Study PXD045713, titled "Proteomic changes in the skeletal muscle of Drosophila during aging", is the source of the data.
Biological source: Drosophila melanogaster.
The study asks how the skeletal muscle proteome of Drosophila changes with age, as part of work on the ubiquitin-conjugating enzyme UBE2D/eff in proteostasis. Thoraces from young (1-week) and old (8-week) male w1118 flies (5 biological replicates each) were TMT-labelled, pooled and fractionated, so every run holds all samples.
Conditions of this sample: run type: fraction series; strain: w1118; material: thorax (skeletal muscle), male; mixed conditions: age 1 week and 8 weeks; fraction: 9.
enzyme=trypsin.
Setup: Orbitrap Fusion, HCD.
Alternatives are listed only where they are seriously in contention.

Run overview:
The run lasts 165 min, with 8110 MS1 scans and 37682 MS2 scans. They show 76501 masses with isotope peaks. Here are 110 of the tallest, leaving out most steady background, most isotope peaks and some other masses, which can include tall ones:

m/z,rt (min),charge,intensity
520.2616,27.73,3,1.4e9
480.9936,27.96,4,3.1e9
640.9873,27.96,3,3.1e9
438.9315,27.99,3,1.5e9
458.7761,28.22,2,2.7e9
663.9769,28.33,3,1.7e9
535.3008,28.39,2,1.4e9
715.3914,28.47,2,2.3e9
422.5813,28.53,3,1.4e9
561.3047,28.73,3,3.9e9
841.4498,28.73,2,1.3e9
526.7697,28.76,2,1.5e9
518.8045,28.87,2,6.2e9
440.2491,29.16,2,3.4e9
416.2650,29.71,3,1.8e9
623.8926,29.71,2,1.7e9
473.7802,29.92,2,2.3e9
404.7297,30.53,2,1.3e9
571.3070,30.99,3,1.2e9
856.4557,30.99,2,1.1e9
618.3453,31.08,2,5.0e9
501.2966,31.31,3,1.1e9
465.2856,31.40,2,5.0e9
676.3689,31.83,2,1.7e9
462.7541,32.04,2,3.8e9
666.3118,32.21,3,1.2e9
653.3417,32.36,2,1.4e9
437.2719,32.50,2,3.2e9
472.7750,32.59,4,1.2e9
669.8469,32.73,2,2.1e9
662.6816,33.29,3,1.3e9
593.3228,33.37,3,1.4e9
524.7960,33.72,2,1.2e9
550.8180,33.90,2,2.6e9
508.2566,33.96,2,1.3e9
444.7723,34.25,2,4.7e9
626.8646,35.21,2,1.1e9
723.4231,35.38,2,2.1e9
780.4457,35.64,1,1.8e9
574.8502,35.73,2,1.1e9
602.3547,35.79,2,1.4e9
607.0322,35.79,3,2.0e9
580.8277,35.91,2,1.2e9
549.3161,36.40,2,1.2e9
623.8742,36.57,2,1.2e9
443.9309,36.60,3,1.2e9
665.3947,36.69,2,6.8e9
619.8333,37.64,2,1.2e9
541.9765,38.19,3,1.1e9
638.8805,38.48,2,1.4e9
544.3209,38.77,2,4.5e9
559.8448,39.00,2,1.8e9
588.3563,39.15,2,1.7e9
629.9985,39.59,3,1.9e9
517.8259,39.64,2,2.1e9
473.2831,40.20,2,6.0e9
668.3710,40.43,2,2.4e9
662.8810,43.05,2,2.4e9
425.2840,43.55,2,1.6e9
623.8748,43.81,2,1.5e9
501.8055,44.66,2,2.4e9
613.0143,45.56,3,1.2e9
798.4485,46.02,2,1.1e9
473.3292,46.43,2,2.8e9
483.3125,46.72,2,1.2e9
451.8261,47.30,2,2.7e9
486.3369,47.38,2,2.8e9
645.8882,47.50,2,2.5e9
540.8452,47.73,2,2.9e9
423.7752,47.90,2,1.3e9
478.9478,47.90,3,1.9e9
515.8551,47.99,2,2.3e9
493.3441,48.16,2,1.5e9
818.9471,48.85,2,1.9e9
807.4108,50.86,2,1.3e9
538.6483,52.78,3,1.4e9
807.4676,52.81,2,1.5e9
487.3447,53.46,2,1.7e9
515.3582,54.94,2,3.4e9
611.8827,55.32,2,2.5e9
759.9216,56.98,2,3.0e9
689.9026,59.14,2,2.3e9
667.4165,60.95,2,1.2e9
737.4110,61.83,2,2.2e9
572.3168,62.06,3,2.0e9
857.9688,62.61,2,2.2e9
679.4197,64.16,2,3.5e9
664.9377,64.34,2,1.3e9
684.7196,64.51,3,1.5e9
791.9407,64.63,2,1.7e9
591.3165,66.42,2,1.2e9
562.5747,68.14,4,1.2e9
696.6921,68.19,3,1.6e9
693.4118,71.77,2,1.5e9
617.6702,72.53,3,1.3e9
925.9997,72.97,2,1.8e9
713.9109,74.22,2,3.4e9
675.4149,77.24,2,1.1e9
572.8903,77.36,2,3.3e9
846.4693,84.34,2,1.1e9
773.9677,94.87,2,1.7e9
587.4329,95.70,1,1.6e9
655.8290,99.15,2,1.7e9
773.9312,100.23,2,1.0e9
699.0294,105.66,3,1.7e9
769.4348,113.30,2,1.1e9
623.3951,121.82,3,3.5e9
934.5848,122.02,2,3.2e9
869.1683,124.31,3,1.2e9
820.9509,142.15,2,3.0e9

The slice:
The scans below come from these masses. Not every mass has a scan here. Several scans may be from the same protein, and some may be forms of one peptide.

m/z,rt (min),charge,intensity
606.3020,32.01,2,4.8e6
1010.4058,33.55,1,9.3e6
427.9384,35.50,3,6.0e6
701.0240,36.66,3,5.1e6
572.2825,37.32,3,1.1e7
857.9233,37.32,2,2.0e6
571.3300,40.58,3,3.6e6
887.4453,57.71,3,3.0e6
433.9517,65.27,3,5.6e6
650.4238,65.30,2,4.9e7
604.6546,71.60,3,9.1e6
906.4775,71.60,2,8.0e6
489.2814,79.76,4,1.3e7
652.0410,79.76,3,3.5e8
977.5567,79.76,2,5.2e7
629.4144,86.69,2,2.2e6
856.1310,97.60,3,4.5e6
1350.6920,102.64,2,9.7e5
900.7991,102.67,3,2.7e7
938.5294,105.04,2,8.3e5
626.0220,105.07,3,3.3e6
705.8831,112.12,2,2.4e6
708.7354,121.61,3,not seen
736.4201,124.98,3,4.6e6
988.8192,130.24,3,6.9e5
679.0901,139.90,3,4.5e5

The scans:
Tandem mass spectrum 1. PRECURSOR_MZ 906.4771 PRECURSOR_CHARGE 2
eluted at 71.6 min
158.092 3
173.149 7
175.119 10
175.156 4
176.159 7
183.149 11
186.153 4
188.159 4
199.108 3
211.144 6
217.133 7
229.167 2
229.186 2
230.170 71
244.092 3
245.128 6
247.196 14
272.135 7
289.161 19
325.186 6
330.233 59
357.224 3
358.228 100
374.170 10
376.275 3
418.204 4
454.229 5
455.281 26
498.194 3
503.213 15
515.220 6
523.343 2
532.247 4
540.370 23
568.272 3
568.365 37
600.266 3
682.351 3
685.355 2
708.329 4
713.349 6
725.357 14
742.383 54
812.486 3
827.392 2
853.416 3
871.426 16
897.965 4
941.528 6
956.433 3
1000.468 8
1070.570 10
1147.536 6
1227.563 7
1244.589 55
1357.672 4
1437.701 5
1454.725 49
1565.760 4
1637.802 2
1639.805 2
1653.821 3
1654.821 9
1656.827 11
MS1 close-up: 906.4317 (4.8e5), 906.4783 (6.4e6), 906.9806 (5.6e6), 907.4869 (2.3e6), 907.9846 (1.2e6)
Fragment matches:
mz,ion
175.119,y1
289.161,y2
418.204,y3
532.247,y4
742.383,y6
871.426,y7
1000.468,y8
1147.536,y9
1244.589,y10
1357.672,y11
1454.725,y12
358.228,b1
455.281,b2
568.365,b3
812.486,b5
941.528,b6
1070.570,b7
158.092,y1-NH3
272.135,y2-NH3
515.220,y4-NH3
725.357,y6-NH3
853.416,y7-H2O
1227.563,y10-NH3
1437.701,y12-NH3
330.233,a1
540.370,a3
897.965,prec-NH3 2+
183.149,int PI-CO
211.144,int PI
217.133,int PF-CO
244.092,int NE
245.128,int PF
325.186,int PLN
374.170,int PFE
454.229,int EPLN
503.213,int PFEE
568.272,int PLNEN
600.266,int PFEEP
713.349,int PIPFEE
230.170,whole tag
Call: (tmt)-QPIPFEEPLNENR, firm, 99%
From: RH61964p (Dmel\CG11147, Q9VMM9)

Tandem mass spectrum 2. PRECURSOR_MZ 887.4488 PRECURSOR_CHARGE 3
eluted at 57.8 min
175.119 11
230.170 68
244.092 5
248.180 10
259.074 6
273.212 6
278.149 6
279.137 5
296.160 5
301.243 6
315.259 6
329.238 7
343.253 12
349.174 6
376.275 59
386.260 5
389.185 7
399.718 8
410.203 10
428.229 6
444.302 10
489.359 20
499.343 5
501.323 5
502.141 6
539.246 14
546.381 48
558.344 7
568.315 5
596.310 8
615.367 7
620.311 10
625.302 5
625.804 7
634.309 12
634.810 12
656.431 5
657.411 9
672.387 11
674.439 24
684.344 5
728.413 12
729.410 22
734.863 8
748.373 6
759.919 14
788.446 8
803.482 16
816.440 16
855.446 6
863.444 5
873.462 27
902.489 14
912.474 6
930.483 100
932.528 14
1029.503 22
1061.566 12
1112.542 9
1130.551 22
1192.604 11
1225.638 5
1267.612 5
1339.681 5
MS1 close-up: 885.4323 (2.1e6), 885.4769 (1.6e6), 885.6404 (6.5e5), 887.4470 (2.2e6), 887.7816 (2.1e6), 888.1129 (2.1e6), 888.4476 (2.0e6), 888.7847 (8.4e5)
Fragment matches:
mz,ion
376.275,y1
489.359,y2
546.381,y3
674.439,y4
803.482,y5
932.528,y6
1061.566,y7
1192.604,y8
343.253,b1
444.302,b2
501.323,b3
558.344,b4
615.367,b5
672.387,b6
729.410,b7
816.440,b8
873.462,b9
930.483,b10
1225.638,b13
1339.681,b14
656.431,y4-H2O
657.411,y4-NH3
855.446,b9-H2O
912.474,b10-H2O
315.259,a1
788.446,a8
902.489,a10
244.092,int NE
278.149,int PPT-H2O
296.160,int PPT
410.203,int PPTN
539.246,int PPTNE
230.170,whole tag
Call: (tmt)-LTGGGGGSGGPPTNEMEEEQGLK(tmt), firm, 99%
From: Presenilin homolog (Psn, O02194)

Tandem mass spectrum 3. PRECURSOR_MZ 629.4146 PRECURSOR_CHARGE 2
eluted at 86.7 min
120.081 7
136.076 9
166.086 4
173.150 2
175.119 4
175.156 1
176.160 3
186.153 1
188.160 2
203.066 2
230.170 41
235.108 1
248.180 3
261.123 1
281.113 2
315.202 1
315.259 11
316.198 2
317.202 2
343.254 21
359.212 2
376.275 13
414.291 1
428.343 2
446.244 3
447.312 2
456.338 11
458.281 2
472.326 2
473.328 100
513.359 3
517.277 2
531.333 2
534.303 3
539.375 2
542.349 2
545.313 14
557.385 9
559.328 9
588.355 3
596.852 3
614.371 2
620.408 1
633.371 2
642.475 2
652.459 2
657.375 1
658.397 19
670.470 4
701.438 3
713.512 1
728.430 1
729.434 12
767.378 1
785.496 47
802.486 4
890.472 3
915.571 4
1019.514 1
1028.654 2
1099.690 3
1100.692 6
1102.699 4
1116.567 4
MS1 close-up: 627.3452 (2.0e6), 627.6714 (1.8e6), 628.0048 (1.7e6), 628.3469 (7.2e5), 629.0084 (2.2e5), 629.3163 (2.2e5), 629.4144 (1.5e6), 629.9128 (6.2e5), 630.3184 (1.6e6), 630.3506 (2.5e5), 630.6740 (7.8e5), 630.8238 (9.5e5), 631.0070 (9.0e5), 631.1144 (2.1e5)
Fragment matches:
mz,ion
376.275,y1
473.328,y2
588.355,y3
701.438,y4
802.486,y5
915.571,y6
343.254,b1
456.338,b2
557.385,b3
670.470,b4
785.496,b5
539.375,b3-H2O
652.459,b4-H2O
315.259,a1
428.343,a2
642.475,a4
620.408,prec-H2O 2+
230.170,whole tag
Call: (tmt)-LLTLDPK(tmt), firm, 99%
From: Cyclin-dependent kinase 9 (Cdk9, O17432)

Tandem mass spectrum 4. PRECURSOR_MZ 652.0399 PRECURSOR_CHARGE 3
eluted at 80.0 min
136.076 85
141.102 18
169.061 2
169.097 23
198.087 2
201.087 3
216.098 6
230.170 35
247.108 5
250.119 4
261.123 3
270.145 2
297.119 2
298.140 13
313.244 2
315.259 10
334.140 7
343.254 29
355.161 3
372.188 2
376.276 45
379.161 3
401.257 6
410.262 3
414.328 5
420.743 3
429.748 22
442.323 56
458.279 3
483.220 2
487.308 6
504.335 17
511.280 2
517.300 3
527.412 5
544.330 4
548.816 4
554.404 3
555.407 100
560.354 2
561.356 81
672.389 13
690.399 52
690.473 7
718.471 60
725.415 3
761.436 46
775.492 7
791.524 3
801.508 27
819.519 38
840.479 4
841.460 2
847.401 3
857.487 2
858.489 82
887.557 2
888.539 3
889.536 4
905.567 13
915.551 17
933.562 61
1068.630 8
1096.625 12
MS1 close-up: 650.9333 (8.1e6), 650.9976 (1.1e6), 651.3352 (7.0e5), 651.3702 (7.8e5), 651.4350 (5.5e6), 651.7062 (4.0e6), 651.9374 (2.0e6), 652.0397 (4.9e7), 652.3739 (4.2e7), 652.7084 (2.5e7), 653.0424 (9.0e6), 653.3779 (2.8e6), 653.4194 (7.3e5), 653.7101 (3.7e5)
Fragment matches:
mz,ion
376.276,y1
504.335,y2
561.356,y3
690.399,y4
761.436,y5
858.489,y6
429.748,y6 2+
511.280,y7 2+
343.254,b1
442.323,b2
555.407,b3
718.471,b4
819.519,b5
933.562,b6
1096.625,b7
487.308,y2-NH3
544.330,y3-NH3
672.389,y4-H2O
840.479,y6-H2O
841.460,y6-NH3
420.743,y6-H2O 2+
801.508,b5-H2O
915.551,b6-H2O
315.259,a1
414.328,a2
527.412,a3
690.473,a4
791.524,a5
905.567,a6
1068.630,a7
141.102,int PA-CO
169.097,int PA
198.087,int TN-H2O
201.087,int AE
216.098,int TN
261.123,int YP
298.140,int PAE
355.161,int PAEG
379.161,int YTN
483.220,int PAEGQ
136.076,immonium Y
230.170,whole tag
Call: (tmt)-IVLYTNYPAEGQK(tmt), firm, 99%
From: Glycogen debranching enzyme (CG9485-RB, C7LAB1)

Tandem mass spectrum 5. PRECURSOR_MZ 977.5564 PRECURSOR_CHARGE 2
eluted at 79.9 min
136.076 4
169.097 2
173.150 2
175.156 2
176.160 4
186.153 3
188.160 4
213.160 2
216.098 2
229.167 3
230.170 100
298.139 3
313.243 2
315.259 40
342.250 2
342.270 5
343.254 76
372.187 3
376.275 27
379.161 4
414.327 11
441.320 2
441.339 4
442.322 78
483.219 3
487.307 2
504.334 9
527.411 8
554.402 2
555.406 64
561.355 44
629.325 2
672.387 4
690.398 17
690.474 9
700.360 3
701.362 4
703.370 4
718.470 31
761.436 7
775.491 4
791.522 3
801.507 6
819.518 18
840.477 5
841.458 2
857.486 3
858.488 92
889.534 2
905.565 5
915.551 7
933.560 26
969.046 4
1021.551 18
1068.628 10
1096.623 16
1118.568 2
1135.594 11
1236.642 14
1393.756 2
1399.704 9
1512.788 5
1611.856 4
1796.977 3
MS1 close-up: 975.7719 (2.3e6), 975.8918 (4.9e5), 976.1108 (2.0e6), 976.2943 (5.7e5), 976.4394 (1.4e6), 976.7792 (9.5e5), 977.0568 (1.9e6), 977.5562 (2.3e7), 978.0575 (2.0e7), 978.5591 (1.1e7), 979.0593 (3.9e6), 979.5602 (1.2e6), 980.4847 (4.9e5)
The same neutral mass as scan 4, at another charge and at about the same time. The peaks in common include scan 4's b6, b7, y1, y2, y3, y4, y5 and y6.
Fragment matches:
mz,ion
376.275,y1
504.334,y2
561.355,y3
690.398,y4
761.436,y5
858.488,y6
1021.551,y7
1135.594,y8
1236.642,y9
1399.704,y10
700.360,y10 2+
1512.788,y11
1611.856,y12
343.254,b1
442.322,b2
555.406,b3
718.470,b4
819.518,b5
933.560,b6
1096.623,b7
1393.756,b10
487.307,y2-NH3
672.387,y4-H2O
840.477,y6-H2O
841.458,y6-NH3
1118.568,y8-NH3
801.507,b5-H2O
915.551,b6-H2O
315.259,a1
414.327,a2
527.411,a3
690.474,a4
791.522,a5
905.565,a6
1068.628,a7
969.046,prec-NH3 2+
169.097,int PA
213.160,int VL
216.098,int TN
298.139,int PAE
379.161,int YTN
483.219,int PAEGQ
136.076,immonium Y
230.170,whole tag
Call: (tmt)-IVLYTNYPAEGQK(tmt), firm, 99%
From: Glycogen debranching enzyme (CG9485-RB, C7LAB1)

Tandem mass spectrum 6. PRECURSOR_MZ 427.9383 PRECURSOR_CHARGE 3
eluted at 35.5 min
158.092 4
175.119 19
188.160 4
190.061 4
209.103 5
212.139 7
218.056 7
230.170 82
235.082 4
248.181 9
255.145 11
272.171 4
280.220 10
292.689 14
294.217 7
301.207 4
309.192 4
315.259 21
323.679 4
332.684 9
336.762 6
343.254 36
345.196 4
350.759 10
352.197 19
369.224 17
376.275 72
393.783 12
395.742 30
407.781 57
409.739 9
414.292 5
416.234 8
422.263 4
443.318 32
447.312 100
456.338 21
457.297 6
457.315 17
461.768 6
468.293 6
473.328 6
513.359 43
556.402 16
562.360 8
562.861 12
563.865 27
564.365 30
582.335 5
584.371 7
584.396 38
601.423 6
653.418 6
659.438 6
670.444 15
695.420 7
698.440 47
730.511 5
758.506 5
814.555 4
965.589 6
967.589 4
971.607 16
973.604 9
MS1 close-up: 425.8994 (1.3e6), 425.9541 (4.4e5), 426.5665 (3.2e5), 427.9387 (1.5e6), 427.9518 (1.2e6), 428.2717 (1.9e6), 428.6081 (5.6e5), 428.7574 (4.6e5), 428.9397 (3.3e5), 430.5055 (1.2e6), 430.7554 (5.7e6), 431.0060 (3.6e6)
Fragment matches:
mz,ion
376.275,y1
447.312,y2
584.371,y3
292.689,y3 2+
343.254,b1
456.338,b2
513.359,b3
584.396,b4
698.440,b5
461.768,y7-NH3 2+
409.739,b6-NH3 2+
315.259,a1
556.402,a4
670.444,a5
422.263,prec-NH3 3+
209.103,int HA
230.170,whole tag
Call: (tmt)-ILGANHAK(tmt), firm, 99%
From: Putative polypeptide N-acetylgalactosaminyltransferase 9 (Pgant9, Q8MRC9)

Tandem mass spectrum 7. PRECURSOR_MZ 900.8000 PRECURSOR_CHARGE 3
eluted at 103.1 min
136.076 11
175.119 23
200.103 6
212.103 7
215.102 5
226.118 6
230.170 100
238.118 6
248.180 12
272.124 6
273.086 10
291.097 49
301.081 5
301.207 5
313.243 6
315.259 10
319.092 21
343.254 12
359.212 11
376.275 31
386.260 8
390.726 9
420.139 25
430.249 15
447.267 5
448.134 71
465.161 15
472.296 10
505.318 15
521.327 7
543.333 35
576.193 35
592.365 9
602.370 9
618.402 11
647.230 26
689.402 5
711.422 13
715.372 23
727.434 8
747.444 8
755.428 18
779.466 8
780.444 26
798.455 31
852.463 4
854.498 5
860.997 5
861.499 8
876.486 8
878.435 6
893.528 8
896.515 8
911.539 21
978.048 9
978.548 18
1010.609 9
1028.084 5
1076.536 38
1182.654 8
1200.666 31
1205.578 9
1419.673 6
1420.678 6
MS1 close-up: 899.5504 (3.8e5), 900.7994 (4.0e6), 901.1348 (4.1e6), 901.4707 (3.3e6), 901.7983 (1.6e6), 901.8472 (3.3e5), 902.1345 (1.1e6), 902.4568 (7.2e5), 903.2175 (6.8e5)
Fragment matches:
mz,ion
175.119,y1
715.372,y6
878.435,y7
1076.536,y9
1205.578,y10
1419.673,y12
301.207,b1
430.249,b2
543.333,b3
711.422,b5
798.455,b6
911.539,b7
1010.609,b8
1182.654,b10
780.444,b6-H2O
893.528,b7-H2O
272.124,int VGD
136.076,immonium Y
230.170,whole tag
1420.678,y12 iso1
Call: (tmt)-AELPASLVGDVDVEPTYPQTVDR, firm, 99%
From: Large ribosomal subunit protein mL64 (CRIF, Q9VP13)

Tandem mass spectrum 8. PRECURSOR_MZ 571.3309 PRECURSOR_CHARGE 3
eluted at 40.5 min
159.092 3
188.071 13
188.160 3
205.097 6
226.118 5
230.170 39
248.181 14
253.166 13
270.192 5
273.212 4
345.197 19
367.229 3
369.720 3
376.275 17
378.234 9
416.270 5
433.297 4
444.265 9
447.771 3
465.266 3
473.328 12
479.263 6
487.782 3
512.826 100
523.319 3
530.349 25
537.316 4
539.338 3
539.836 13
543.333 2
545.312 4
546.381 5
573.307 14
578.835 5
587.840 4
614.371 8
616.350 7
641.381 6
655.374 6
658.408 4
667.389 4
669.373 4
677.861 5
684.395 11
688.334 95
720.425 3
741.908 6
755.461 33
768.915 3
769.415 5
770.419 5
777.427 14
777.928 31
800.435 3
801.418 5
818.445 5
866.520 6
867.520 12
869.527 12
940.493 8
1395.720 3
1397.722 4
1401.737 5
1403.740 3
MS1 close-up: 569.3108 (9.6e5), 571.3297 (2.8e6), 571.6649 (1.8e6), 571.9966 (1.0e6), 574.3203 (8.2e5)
Fragment matches:
mz,ion
376.275,y1
473.328,y2
530.349,y3
658.408,y4
755.461,y5
378.234,y5 2+
512.826,y7 2+
684.395,y10 2+
345.197,b1
444.265,b2
573.307,b3
688.334,b4
801.418,b5
479.263,b6 2+
641.381,y4-NH3
369.720,y5-NH3 2+
447.771,y6-NH3 2+
940.493,b6-NH3
416.270,a2
545.312,a3
226.118,int PQ
270.192,int LR
230.170,whole tag
Call: (tmt)-DVEDLRPQGPK(tmt), firm, 99%
From: AT26369p (BcDNA:GH04922, Q6AWF2)

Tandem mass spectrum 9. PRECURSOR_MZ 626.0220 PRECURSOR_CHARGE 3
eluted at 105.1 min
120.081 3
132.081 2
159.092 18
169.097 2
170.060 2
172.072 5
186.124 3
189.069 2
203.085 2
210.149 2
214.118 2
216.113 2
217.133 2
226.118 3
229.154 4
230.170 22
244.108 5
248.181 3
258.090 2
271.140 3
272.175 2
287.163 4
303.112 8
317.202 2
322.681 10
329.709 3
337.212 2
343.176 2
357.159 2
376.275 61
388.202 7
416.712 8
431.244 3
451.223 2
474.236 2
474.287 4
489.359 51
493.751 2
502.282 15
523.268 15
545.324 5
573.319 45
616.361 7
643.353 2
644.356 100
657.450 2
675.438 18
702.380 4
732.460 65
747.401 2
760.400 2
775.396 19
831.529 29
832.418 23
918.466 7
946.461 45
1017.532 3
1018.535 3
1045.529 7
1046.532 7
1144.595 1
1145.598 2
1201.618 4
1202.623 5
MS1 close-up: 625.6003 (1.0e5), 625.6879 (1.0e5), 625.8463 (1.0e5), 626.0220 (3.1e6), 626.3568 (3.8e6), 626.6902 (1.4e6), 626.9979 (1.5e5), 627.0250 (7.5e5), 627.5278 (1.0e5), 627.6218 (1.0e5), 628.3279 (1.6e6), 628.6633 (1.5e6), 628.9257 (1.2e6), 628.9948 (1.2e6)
Fragment matches:
mz,ion
376.275,y1
489.359,y2
675.438,y3
732.460,y4
831.529,y5
317.202,b1
431.244,b3
502.282,b4
573.319,b5
644.356,b6
775.396,b7
832.418,b8
946.461,b9
1045.529,b10
1144.595,b11
1201.618,b12
329.709,y3-NH3 2+
474.287,a4
545.324,a5
616.361,a6
747.401,a7
918.466,a9
1017.532,a10
172.072,int GN
186.124,int NV-CO
189.069,int MG
203.085,int AM
214.118,int NV
216.113,int GW-CO
244.108,int GW
271.140,int GNV
303.112,int MGN
343.176,int VGW
159.092,immonium W
230.170,whole tag
1018.535,a10 iso1
1046.532,b10 iso1
1145.598,b11 iso1
1202.623,b12 iso1
Call: (tmt)-SGGAAAMGNVVGWLK(tmt), firm, 99%
From: Uncharacterized protein, isoform C (Dmel\CG11883, A8DY95)

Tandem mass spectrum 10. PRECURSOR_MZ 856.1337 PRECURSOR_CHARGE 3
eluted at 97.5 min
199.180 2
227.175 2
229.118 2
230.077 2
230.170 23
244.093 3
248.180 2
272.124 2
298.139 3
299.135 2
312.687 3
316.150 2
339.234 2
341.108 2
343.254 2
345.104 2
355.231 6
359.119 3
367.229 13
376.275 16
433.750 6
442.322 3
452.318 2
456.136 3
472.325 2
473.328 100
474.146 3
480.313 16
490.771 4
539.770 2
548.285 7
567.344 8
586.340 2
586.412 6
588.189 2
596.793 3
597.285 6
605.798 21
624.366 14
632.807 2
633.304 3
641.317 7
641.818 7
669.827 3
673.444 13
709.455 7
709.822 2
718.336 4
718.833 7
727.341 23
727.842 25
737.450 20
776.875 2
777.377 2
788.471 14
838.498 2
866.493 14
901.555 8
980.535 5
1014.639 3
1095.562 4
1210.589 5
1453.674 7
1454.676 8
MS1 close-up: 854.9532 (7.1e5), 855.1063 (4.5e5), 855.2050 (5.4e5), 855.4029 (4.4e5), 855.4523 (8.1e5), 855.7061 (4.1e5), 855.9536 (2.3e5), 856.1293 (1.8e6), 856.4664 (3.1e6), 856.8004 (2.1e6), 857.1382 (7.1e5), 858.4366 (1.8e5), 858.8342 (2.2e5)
Fragment matches:
mz,ion
376.275,y1
473.328,y2
586.412,y3
673.444,y4
788.471,y5
901.555,y6
1014.639,y7
367.229,b1
480.313,b2
567.344,b3
624.366,b4
312.687,b4 2+
737.450,b5
866.493,b6
433.750,b6 2+
980.535,b7
490.771,b7 2+
1095.562,b8
548.285,b8 2+
1210.589,b9
605.798,b9 2+
641.317,b10 2+
669.827,b11 2+
1453.674,b12
727.341,b12 2+
776.875,b13 2+
539.770,b8-NH3 2+
596.793,b9-H2O 2+
597.285,b9-NH3 2+
632.807,b10-NH3 2+
718.336,b12-H2O 2+
718.833,b12-NH3 2+
339.234,a1
452.318,a2
709.455,a5
838.498,a6
199.180,int LL-CO
227.175,int LL
229.118,int LD
230.077,int ND
244.093,int EN
272.124,int GDV
298.139,int LDS-H2O
316.150,int LDS
341.108,int END-H2O
345.104,int NDD
359.119,int END
474.146,int ENDD
230.170,whole tag
633.304,b10-NH3 2+ iso1
641.818,b10 2+ iso1
727.842,b12 2+ iso1
777.377,b13 2+ iso1
1454.676,b12 iso1
Call: (tmt)-HISGIENDDAGDVLLDSLPK(tmt), firm, 99%
From: Elongator complex protein 2 (Elp2, Q7K4B3)

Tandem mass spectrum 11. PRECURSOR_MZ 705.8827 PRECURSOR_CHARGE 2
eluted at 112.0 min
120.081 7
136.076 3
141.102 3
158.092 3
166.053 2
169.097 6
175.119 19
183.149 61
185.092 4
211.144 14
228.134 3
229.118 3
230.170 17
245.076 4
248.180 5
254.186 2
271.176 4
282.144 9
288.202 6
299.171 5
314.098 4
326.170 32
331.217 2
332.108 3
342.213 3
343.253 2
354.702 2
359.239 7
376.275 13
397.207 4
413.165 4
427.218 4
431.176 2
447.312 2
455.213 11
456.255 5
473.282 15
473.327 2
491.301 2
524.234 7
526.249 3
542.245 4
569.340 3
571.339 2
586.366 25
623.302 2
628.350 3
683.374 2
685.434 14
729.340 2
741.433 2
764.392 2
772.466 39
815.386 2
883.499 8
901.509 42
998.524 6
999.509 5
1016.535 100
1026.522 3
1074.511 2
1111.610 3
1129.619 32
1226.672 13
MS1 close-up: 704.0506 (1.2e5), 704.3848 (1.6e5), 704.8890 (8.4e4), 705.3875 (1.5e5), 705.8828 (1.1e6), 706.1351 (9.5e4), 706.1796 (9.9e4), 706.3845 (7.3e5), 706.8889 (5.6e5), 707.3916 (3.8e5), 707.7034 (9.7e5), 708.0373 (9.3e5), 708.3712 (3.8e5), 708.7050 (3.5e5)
Fragment matches:
mz,ion
175.119,y1
288.202,y2
359.239,y3
473.282,y4
586.366,y5
685.434,y6
772.466,y7
901.509,y8
1016.535,y9
1129.619,y10
1226.672,y11
185.092,b2
282.144,b3
158.092,y1-NH3
271.176,y2-NH3
342.213,y3-NH3
456.255,y4-NH3
569.340,y5-NH3
883.499,y8-H2O
998.524,y9-H2O
999.509,y9-NH3
1111.610,y10-H2O
141.102,int AP-CO
169.097,int AP
183.149,int PI-CO
211.144,int PI
228.134,int LN
229.118,int ID
245.076,int DE
299.171,int LNA
314.098,int DES-H2O
326.170,int PID
332.108,int DES
397.207,int APID
431.176,int DESV
455.213,int PIDE
542.245,int PIDES
Call: (ac)-AAPIDESVLNALR, firm, 99%
From: AT26369p (BcDNA:GH04922, Q6AWF2)

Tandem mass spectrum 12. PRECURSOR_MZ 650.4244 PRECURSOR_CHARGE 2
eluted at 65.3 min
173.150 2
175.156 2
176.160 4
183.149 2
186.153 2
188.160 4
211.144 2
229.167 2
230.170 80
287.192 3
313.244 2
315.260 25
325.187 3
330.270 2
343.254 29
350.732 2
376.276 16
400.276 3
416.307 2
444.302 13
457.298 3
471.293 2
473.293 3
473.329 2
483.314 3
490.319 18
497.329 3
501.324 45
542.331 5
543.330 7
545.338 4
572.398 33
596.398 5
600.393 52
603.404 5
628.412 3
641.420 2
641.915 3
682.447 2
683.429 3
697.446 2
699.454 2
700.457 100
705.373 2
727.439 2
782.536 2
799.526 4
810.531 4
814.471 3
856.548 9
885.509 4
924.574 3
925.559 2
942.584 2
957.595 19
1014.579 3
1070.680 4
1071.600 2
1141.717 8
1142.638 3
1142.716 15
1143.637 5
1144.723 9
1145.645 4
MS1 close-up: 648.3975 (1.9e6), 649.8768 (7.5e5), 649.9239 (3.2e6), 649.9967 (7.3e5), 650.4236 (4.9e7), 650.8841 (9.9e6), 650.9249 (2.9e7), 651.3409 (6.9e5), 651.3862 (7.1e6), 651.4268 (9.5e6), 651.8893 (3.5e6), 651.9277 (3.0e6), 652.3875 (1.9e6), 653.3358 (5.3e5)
Fragment matches:
mz,ion
376.276,y1
490.319,y2
603.404,y3
700.457,y4
350.732,y4 2+
799.526,y5
856.548,y6
957.595,y7
343.254,b1
444.302,b2
501.324,b3
600.393,b4
697.446,b5
810.531,b6
924.574,b7
473.293,y2-NH3
682.447,y4-H2O
683.429,y4-NH3
483.314,b3-H2O
315.260,a1
416.307,a2
473.329,a3
572.398,a4
782.536,a6
641.420,prec-H2O 2+
641.915,prec-NH3 2+
183.149,int PL-CO
211.144,int PL
325.187,int PLN
230.170,whole tag
Call: (tmt)-ITGVPLNK(tmt), firm, 99%
From: LEM domain-containing protein Bocksbeutel (bocks, Q709R6)
Probably co-isolated: (tmt)-GPLVMSAIQR/2 at m/z 650.88, with b3 497.329, b4 596.398, y6 705.373, b5 727.439, b6 814.471, b7 885.509, y9 1014.579

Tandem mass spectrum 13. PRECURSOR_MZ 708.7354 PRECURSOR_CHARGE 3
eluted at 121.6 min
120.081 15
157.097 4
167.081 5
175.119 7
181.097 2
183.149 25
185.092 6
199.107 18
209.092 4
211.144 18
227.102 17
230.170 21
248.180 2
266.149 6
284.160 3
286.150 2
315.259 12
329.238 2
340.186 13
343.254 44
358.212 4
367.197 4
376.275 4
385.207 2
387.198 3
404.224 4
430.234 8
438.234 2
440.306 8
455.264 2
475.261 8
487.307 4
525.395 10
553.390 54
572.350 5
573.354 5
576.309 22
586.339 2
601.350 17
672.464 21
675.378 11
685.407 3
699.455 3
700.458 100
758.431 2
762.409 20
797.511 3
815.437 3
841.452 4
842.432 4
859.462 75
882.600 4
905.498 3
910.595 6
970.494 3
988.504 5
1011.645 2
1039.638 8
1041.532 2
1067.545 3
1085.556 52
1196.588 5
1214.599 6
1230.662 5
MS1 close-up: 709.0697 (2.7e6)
Fragment matches:
mz,ion
175.119,y1
404.224,y3
475.261,y4
576.309,y5
675.378,y6
762.409,y7
859.462,y8
430.234,y8 2+
988.504,y9
1085.556,y10
1214.599,y11
343.254,b1
440.306,b2
553.390,b3
700.458,b4
797.511,b5
910.595,b6
1039.638,b7
286.150,y2-NH3
387.198,y3-NH3
841.452,y8-H2O
842.432,y8-NH3
970.494,y9-H2O
1067.545,y10-H2O
1196.588,y11-H2O
315.259,a1
525.395,a3
672.464,a4
882.600,a6
1011.645,a7
157.097,int PS-CO
167.081,int PS-H2O
183.149,int PL-CO
185.092,int PS
199.107,int EP-CO
209.092,int EP-H2O
211.144,int PL
227.102,int EP
266.149,int PSV-H2O
284.160,int PSV
340.186,int PIE
358.212,int PLF
385.207,int PSVT
455.264,int PLFP
120.081,immonium F
230.170,whole tag
Call: (tmt)-LPLFPIEPEPSVTATQR, firm, 99%
From: AT01932p (snz, Q8T4E8)

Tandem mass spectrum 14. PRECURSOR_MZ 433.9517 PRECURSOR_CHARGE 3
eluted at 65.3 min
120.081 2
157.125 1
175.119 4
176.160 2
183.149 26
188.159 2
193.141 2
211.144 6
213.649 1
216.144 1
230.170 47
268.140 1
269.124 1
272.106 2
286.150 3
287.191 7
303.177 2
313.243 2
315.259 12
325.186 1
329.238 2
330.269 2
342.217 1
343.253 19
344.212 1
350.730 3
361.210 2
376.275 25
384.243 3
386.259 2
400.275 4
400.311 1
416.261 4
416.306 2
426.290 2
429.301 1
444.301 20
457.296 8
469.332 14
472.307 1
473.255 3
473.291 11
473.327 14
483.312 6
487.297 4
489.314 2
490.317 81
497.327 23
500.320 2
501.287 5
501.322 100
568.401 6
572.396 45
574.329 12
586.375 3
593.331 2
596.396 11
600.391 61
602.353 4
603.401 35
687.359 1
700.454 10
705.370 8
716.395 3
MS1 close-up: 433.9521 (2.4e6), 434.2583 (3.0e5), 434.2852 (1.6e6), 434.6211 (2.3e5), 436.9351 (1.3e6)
The same neutral mass as scan 12, in a different charge state and at about the same time. The peaks in common include scan 12's b2, b3, b4, y1, y2, y3, y4 and y4 2+.
Fragment matches:
mz,ion
376.275,y1
490.317,y2
603.401,y3
700.454,y4
350.730,y4 2+
343.253,b1
444.301,b2
501.322,b3
600.391,b4
472.307,y2-H2O
473.291,y2-NH3
586.375,y3-NH3
342.217,y4-NH3 2+
426.290,b2-H2O
483.312,b3-H2O
315.259,a1
416.306,a2
473.327,a3
572.396,a4
183.149,int PL-CO
211.144,int PL
325.186,int PLN
230.170,whole tag
Call: (tmt)-ITGVPLNK(tmt), firm, 99%
From: LEM domain-containing protein Bocksbeutel (bocks, Q709R6)

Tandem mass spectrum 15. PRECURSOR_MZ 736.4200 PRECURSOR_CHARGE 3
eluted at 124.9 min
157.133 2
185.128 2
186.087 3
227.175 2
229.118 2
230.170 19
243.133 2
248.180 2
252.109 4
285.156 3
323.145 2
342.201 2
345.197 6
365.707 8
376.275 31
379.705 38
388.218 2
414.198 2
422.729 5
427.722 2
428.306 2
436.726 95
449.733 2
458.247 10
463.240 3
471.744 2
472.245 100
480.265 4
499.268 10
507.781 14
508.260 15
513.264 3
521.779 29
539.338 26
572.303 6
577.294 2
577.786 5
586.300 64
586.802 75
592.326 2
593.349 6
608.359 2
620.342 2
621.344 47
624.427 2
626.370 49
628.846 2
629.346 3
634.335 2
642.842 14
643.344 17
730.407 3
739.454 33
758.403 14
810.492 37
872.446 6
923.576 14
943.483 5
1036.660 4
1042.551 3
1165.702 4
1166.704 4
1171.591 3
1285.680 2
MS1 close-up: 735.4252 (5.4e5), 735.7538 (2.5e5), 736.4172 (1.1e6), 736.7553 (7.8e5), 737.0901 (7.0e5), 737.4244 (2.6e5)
Fragment matches:
mz,ion
376.275,y1
539.338,y2
626.370,y3
739.454,y4
810.492,y5
923.576,y6
1036.660,y7
1165.702,y8
345.197,b1
508.260,b2
621.344,b3
758.403,b4
379.705,b4 2+
872.446,b5
436.726,b5 2+
943.483,b6
472.245,b6 2+
1042.551,b7
521.779,b7 2+
1171.591,b8
586.300,b8 2+
642.842,b9 2+
608.359,y3-H2O
427.722,b5-H2O 2+
463.240,b6-H2O 2+
513.264,b7-NH3 2+
577.294,b8-H2O 2+
577.786,b8-NH3 2+
634.335,b9-NH3 2+
480.265,a2
593.349,a3
730.407,a4
157.133,int IA-CO
185.128,int IA
186.087,int NA
227.175,int LI
229.118,int VE
243.133,int EL
252.109,int HN
285.156,int NAV
323.145,int HNA
342.201,int VEL
414.198,int NAVE
230.170,whole tag
586.802,b8 2+ iso1
643.344,b9 2+ iso1
1166.704,y8 iso1
Call: (tmt)-DYLHNAVELIALSYK(tmt), firm, 99%
From: GH07821p (mRpS22, Q9VAY9)

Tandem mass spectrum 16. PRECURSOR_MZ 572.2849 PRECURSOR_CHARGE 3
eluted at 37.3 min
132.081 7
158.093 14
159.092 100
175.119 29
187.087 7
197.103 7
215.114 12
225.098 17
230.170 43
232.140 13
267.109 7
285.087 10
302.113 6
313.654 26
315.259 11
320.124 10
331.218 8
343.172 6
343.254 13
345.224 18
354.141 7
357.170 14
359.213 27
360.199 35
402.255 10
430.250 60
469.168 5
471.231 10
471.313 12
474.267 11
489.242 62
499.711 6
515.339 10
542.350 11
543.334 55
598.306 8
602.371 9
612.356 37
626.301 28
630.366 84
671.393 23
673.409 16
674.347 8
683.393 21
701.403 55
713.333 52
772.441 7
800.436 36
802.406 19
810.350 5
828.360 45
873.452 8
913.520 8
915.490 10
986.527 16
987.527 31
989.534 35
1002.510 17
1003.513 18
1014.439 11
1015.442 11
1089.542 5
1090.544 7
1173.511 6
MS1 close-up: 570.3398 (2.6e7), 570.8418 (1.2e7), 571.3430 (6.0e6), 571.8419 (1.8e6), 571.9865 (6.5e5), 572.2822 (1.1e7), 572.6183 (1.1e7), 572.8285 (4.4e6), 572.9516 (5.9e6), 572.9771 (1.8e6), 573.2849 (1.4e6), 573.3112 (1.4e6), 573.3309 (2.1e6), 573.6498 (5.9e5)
Fragment matches:
mz,ion
175.119,y1
232.140,y2
360.199,y3
489.242,y4
626.301,y5
313.654,y5 2+
713.333,y6
357.170,y6 2+
828.360,y7
1014.439,y8
359.213,b1
430.250,b2
543.334,b3
630.366,b4
701.403,b5
1002.510,b7
1089.542,b8
158.093,y1-NH3
215.114,y2-NH3
343.172,y3-NH3
471.231,y4-H2O
810.350,y7-H2O
612.356,b4-H2O
683.393,b5-H2O
331.218,a1
402.255,a2
515.339,a3
602.371,a4
673.409,a5
197.103,int SH-CO
225.098,int SH
267.109,int HE
302.113,int WD
354.141,int SHE
469.168,int DSHE
159.092,immonium W
230.170,whole tag
1003.513,b7 iso1
1015.442,y8 iso1
Call: (tmt)-EALSAWDSHEQGR, firm, 99%
From: Glycogen debranching enzyme (CG9485-RB, C7LAB1)
Probably co-isolated: (tmt)-IQAEELGR/2 at m/z 572.83, with y3 345.224, b2 471.313, y4 474.267, b3 542.350, b4 671.393, y6 674.347, b5 800.436, y7 802.406, b6 913.520

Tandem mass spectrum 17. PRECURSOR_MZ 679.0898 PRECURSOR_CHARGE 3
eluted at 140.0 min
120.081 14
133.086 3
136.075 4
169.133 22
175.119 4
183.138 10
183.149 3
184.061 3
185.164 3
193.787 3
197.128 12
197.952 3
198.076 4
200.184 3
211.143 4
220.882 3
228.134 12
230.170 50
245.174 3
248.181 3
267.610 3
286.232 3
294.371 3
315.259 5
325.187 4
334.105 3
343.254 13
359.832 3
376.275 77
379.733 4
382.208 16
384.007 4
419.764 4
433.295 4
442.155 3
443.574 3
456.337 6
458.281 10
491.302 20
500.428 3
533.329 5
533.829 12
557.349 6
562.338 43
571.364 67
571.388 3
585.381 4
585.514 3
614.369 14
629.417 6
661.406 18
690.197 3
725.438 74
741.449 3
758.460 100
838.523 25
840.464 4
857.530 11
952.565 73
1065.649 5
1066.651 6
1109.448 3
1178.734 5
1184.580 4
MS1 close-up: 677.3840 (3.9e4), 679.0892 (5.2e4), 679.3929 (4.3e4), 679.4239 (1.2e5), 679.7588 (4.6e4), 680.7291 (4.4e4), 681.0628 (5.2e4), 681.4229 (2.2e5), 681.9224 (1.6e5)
Fragment matches:
mz,ion
376.275,y1
491.302,y2
562.338,y3
661.406,y4
758.460,y5
379.733,y5 2+
857.530,y6
343.254,b1
456.337,b2
571.364,b3
725.438,b5
838.523,b6
952.565,b7
1065.649,b8
1178.734,b9
315.259,a1
169.133,int VP-CO
197.128,int VP
228.134,int LN
382.208,int PGLN
230.170,whole tag
1066.651,b8 iso1
Call: (tmt)-ILDPGLNILVPVADK(tmt), firm, 99%
From: SD03319p (Stoml2, Q8T3K9)

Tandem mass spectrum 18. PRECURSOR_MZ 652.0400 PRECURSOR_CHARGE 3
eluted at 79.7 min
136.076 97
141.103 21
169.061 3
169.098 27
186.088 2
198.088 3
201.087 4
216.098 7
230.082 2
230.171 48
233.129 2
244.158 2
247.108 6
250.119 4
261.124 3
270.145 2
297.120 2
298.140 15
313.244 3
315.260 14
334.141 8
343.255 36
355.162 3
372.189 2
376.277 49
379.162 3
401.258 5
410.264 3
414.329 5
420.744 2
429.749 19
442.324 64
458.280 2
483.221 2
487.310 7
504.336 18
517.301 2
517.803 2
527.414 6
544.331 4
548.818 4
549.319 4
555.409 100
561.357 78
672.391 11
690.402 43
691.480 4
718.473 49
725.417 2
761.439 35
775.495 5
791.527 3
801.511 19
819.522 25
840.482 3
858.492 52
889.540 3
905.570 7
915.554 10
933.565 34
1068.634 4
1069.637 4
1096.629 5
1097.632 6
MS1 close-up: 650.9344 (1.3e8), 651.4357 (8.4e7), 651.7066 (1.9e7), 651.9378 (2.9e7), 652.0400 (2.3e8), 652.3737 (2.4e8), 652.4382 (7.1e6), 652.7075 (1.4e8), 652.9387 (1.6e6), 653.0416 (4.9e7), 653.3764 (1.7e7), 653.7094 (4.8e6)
Same neutral mass as scan 5, in a different charge state and at about the same time. Shared peaks include scan 5's b6, b7, y1, y2, y3, y4, y5 and y6.
Fragment matches:
mz,ion
376.277,y1
504.336,y2
561.357,y3
690.402,y4
761.439,y5
858.492,y6
429.749,y6 2+
343.255,b1
442.324,b2
555.409,b3
718.473,b4
819.522,b5
933.565,b6
1096.629,b7
487.310,y2-NH3
244.158,y2-NH3 2+
544.331,y3-NH3
672.391,y4-H2O
840.482,y6-H2O
420.744,y6-H2O 2+
801.511,b5-H2O
915.554,b6-H2O
315.260,a1
414.329,a2
527.414,a3
791.527,a5
905.570,a6
1068.634,a7
141.103,int PA-CO
169.098,int PA
186.088,int GQ
198.088,int TN-H2O
201.087,int AE
216.098,int TN
233.129,int YP-CO
261.124,int YP
298.140,int PAE
355.162,int PAEG
379.162,int YTN
483.221,int PAEGQ
136.076,immonium Y
230.171,whole tag
1069.637,a7 iso1
1097.632,b7 iso1
Call: (tmt)-IVLYTNYPAEGQK(tmt), firm, 99%
From: Glycogen debranching enzyme (CG9485-RB, C7LAB1)

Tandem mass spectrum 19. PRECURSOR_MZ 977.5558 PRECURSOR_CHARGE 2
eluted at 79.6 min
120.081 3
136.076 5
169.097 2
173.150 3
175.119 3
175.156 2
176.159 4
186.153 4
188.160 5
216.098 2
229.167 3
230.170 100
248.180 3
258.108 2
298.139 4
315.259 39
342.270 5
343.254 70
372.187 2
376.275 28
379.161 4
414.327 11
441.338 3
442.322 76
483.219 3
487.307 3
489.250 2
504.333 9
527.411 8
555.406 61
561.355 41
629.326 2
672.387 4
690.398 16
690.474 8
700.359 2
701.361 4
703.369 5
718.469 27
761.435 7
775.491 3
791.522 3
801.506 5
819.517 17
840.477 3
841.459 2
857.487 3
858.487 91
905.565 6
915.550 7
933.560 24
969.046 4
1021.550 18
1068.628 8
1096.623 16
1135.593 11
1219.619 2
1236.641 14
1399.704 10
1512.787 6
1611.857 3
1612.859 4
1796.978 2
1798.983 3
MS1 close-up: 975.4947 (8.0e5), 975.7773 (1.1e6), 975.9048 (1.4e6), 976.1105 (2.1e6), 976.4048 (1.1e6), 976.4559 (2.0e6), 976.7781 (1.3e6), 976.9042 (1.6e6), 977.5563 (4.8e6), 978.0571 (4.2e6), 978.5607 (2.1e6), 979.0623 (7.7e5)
The same neutral mass as scan 4, at another charge and at about the same time. Shared peaks include that scan's b6, b7, y1, y2, y3, y4, y5 and y6.
Fragment matches:
mz,ion
376.275,y1
504.333,y2
561.355,y3
690.398,y4
761.435,y5
858.487,y6
1021.550,y7
1135.593,y8
1236.641,y9
1399.704,y10
700.359,y10 2+
1512.787,y11
1611.857,y12
343.254,b1
442.322,b2
555.406,b3
718.469,b4
819.517,b5
933.560,b6
1096.623,b7
487.307,y2-NH3
672.387,y4-H2O
840.477,y6-H2O
841.459,y6-NH3
1219.619,y9-NH3
801.506,b5-H2O
915.550,b6-H2O
315.259,a1
414.327,a2
527.411,a3
690.474,a4
791.522,a5
905.565,a6
1068.628,a7
969.046,prec-NH3 2+
169.097,int PA
216.098,int TN
258.108,int AEG
298.139,int PAE
379.161,int YTN
483.219,int PAEGQ
136.076,immonium Y
230.170,whole tag
1612.859,y12 iso1
Call: (tmt)-IVLYTNYPAEGQK(tmt), firm, 99%
From: Glycogen debranching enzyme (CG9485-RB, C7LAB1)

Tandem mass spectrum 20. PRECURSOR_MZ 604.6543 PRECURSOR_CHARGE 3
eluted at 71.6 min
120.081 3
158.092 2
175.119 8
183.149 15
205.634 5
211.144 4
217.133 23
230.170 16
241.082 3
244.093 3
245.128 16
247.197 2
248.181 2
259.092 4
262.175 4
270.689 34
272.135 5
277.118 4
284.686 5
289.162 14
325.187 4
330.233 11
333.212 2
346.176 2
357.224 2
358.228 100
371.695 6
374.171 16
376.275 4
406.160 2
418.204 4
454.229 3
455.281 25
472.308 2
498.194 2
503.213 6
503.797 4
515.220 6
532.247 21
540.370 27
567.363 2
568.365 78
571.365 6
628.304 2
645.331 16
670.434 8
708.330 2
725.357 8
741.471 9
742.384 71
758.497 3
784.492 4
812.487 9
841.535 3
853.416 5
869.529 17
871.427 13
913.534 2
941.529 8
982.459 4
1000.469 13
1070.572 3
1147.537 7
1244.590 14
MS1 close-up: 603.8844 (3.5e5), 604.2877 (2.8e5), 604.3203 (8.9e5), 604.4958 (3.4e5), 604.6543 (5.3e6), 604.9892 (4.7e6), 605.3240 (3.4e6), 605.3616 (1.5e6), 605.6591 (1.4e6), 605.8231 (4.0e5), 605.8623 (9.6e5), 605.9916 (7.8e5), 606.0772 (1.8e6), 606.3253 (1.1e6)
Same neutral mass as scan 1, in a different charge state and at about the same time. The peaks in common include that scan's y2, y3, y4, y6, y7, y8, y9 and y10.
Fragment matches:
mz,ion
175.119,y1
289.162,y2
418.204,y3
532.247,y4
645.331,y5
742.384,y6
371.695,y6 2+
871.427,y7
1000.469,y8
1147.537,y9
1244.590,y10
358.228,b1
455.281,b2
568.365,b3
812.487,b5
941.529,b6
1070.572,b7
158.092,y1-NH3
272.135,y2-NH3
515.220,y4-NH3
628.304,y5-NH3
725.357,y6-NH3
853.416,y7-H2O
982.459,y8-H2O
330.233,a1
540.370,a3
784.492,a5
913.534,a6
183.149,int PI-CO
211.144,int PI
217.133,int PF-CO
241.082,int EE-H2O
244.093,int NE
245.128,int PF
259.092,int EE
277.118,int FE
325.187,int PLN
374.171,int PFE
406.160,int FEE
454.229,int EPLN
503.213,int PFEE
120.081,immonium F
230.170,whole tag
Call: (tmt)-QPIPFEEPLNENR, firm, 99%
From: RH61964p (Dmel\CG11147, Q9VMM9)

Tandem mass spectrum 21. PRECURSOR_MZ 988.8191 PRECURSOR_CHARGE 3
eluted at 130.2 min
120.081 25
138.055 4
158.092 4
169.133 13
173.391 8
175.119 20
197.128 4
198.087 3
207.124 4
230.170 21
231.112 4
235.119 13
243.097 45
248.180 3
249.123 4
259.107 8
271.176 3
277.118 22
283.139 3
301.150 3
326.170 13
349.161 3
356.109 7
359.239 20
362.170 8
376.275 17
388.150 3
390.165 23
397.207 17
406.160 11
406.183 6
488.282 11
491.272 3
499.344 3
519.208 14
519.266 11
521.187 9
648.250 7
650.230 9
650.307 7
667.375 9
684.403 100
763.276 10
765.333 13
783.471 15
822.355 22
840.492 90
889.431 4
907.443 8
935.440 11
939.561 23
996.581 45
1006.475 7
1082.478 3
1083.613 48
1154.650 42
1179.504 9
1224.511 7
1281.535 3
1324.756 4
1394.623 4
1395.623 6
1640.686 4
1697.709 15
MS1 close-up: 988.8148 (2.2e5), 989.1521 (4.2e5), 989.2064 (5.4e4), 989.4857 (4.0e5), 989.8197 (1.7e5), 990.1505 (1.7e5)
Fragment matches:
mz,ion
175.119,y1
359.239,y3
488.282,y4
684.403,y6
783.471,y7
840.492,y8
939.561,y9
996.581,y10
1083.613,y11
1154.650,y12
1324.756,y14
243.097,b2
390.165,b3
519.208,b4
648.250,b5
763.276,b6
1224.511,b10
1281.535,b11
1394.623,b12
1640.686,b14
1697.709,b15
158.092,y1-NH3
271.176,y2-NH3
667.375,y6-NH3
1082.478,b21-H2O 2+
362.170,a3
169.133,int VP-CO
197.128,int VP
207.124,int PH-CO
235.119,int PH
249.123,int EF-CO
259.107,int EF-H2O
277.118,int EF
301.150,int SGVG
326.170,int DLP
349.161,int PHN
388.150,int EFE-H2O
397.207,int PVEA
406.160,int EFE
406.183,int PHNG
519.266,int PHNGL
521.187,int FEED
650.307,int PHNGLM
120.081,immonium F
Call: (ac)-AEFEEDLPHNGLMDGIASGVGVPVEALR, firm, 99%
From: Lysophospholipid acyltransferase 5 (nes, Q9VVX5)

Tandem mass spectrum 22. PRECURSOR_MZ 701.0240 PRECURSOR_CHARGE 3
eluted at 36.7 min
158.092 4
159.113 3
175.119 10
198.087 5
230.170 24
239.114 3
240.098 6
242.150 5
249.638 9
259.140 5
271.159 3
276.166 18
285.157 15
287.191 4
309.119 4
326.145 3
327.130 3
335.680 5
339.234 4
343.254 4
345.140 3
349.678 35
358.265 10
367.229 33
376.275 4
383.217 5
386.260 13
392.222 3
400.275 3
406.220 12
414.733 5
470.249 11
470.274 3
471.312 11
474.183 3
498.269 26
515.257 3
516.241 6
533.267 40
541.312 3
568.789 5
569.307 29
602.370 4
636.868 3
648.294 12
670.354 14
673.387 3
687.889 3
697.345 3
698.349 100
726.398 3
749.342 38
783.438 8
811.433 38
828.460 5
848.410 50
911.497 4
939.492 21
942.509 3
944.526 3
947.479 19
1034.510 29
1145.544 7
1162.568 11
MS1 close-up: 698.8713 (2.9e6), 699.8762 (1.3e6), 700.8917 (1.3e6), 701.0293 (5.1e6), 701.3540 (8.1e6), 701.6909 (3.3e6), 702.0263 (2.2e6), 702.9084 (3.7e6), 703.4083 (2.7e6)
Fragment matches:
mz,ion
175.119,y1
276.166,y2
533.267,y4
648.294,y5
749.342,y6
848.410,y7
947.479,y8
1034.510,y9
1162.568,y10
367.229,b1
498.269,b2
249.638,b2 2+
569.307,b3
285.157,b3 2+
698.349,b4
349.678,b4 2+
811.433,b5
406.220,b5 2+
939.492,b6
470.249,b6 2+
158.092,y1-NH3
259.140,y2-NH3
515.257,y4-H2O
516.241,y4-NH3
1145.544,y10-NH3
568.789,b8-H2O 2+
339.234,a1
470.274,a2
541.312,a3
670.354,a4
783.438,a5
911.497,a6
242.150,int LQ
327.130,int TDQ-H2O
345.140,int TDQ
474.183,int TDQE
230.170,whole tag
Call: (tmt)-HMAELQQSVVTDQETR, firm, 99%
From: Protein still life, isoform SIF type 1 (sif, P91621)

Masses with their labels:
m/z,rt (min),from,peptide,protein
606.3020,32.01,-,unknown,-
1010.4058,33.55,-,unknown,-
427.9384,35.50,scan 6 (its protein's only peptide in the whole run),(tmt)-ILGANHAK(tmt),Pgant9 (rests on one peptide)
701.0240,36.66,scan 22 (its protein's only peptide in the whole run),(tmt)-HMAELQQSVVTDQETR,sif (rests on one peptide)
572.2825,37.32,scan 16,(tmt)-EALSAWDSHEQGR,Glycogen debranching enzyme (C7LAB1)
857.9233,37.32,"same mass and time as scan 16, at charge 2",(tmt)-EALSAWDSHEQGR,Glycogen debranching enzyme (C7LAB1)
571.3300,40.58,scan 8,(tmt)-DVEDLRPQGPK(tmt),AT26369p (Q6AWF2)
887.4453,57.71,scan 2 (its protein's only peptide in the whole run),(tmt)-LTGGGGGSGGPPTNEMEEEQGLK(tmt),Psn (rests on one peptide)
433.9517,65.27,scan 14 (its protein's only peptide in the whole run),(tmt)-ITGVPLNK(tmt),bocks (rests on one peptide)
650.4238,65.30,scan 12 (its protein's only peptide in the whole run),(tmt)-ITGVPLNK(tmt),bocks (rests on one peptide)
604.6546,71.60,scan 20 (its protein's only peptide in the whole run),(tmt)-QPIPFEEPLNENR,RH61964p (Q9VMM9) (rests on one peptide)
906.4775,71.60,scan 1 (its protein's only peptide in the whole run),(tmt)-QPIPFEEPLNENR,RH61964p (Q9VMM9) (rests on one peptide)
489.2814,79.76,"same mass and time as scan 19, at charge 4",(tmt)-IVLYTNYPAEGQK(tmt),Glycogen debranching enzyme (C7LAB1)
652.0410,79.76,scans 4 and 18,(tmt)-IVLYTNYPAEGQK(tmt),Glycogen debranching enzyme (C7LAB1)
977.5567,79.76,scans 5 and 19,(tmt)-IVLYTNYPAEGQK(tmt),Glycogen debranching enzyme (C7LAB1)
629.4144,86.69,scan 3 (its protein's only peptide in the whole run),(tmt)-LLTLDPK(tmt),Cdk9 (rests on one peptide)
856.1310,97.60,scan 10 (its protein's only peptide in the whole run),(tmt)-HISGIENDDAGDVLLDSLPK(tmt),Elp2 (rests on one peptide)
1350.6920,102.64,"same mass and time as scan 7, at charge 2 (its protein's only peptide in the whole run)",(tmt)-AELPASLVGDVDVEPTYPQTVDR,CRIF (rests on one peptide)
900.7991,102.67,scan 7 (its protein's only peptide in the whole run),(tmt)-AELPASLVGDVDVEPTYPQTVDR,CRIF (rests on one peptide)
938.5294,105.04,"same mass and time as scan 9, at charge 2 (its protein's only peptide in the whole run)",(tmt)-SGGAAAMGNVVGWLK(tmt),"Uncharacterized protein, isoform C (A8DY95) (rests on one peptide)"
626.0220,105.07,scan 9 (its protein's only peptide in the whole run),(tmt)-SGGAAAMGNVVGWLK(tmt),"Uncharacterized protein, isoform C (A8DY95) (rests on one peptide)"
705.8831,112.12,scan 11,(ac)-AAPIDESVLNALR,AT26369p (Q6AWF2)
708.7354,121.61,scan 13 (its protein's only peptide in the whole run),(tmt)-LPLFPIEPEPSVTATQR,snz (rests on one peptide)
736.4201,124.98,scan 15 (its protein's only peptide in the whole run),(tmt)-DYLHNAVELIALSYK(tmt),mRpS22 (rests on one peptide)
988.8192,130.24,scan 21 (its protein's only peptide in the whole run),(ac)-AEFEEDLPHNGLMDGIASGVGVPVEALR,nes (rests on one peptide)
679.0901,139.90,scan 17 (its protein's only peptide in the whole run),(tmt)-ILDPGLNILVPVADK(tmt),Stoml2 (rests on one peptide)

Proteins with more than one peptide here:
- Scans 4, 5, 16, 18 and 19: 2 peptides of Glycogen debranching enzyme (CG9485-RB, C7LAB1). These scans cover residues 145-157 and 711-723 of its 1640 residues.
- Scans 8 and 11: 2 peptides of AT26369p (BcDNA:GH04922, Q6AWF2). These scans cover residues 2-14 and 1551-1561 of its 1923 residues.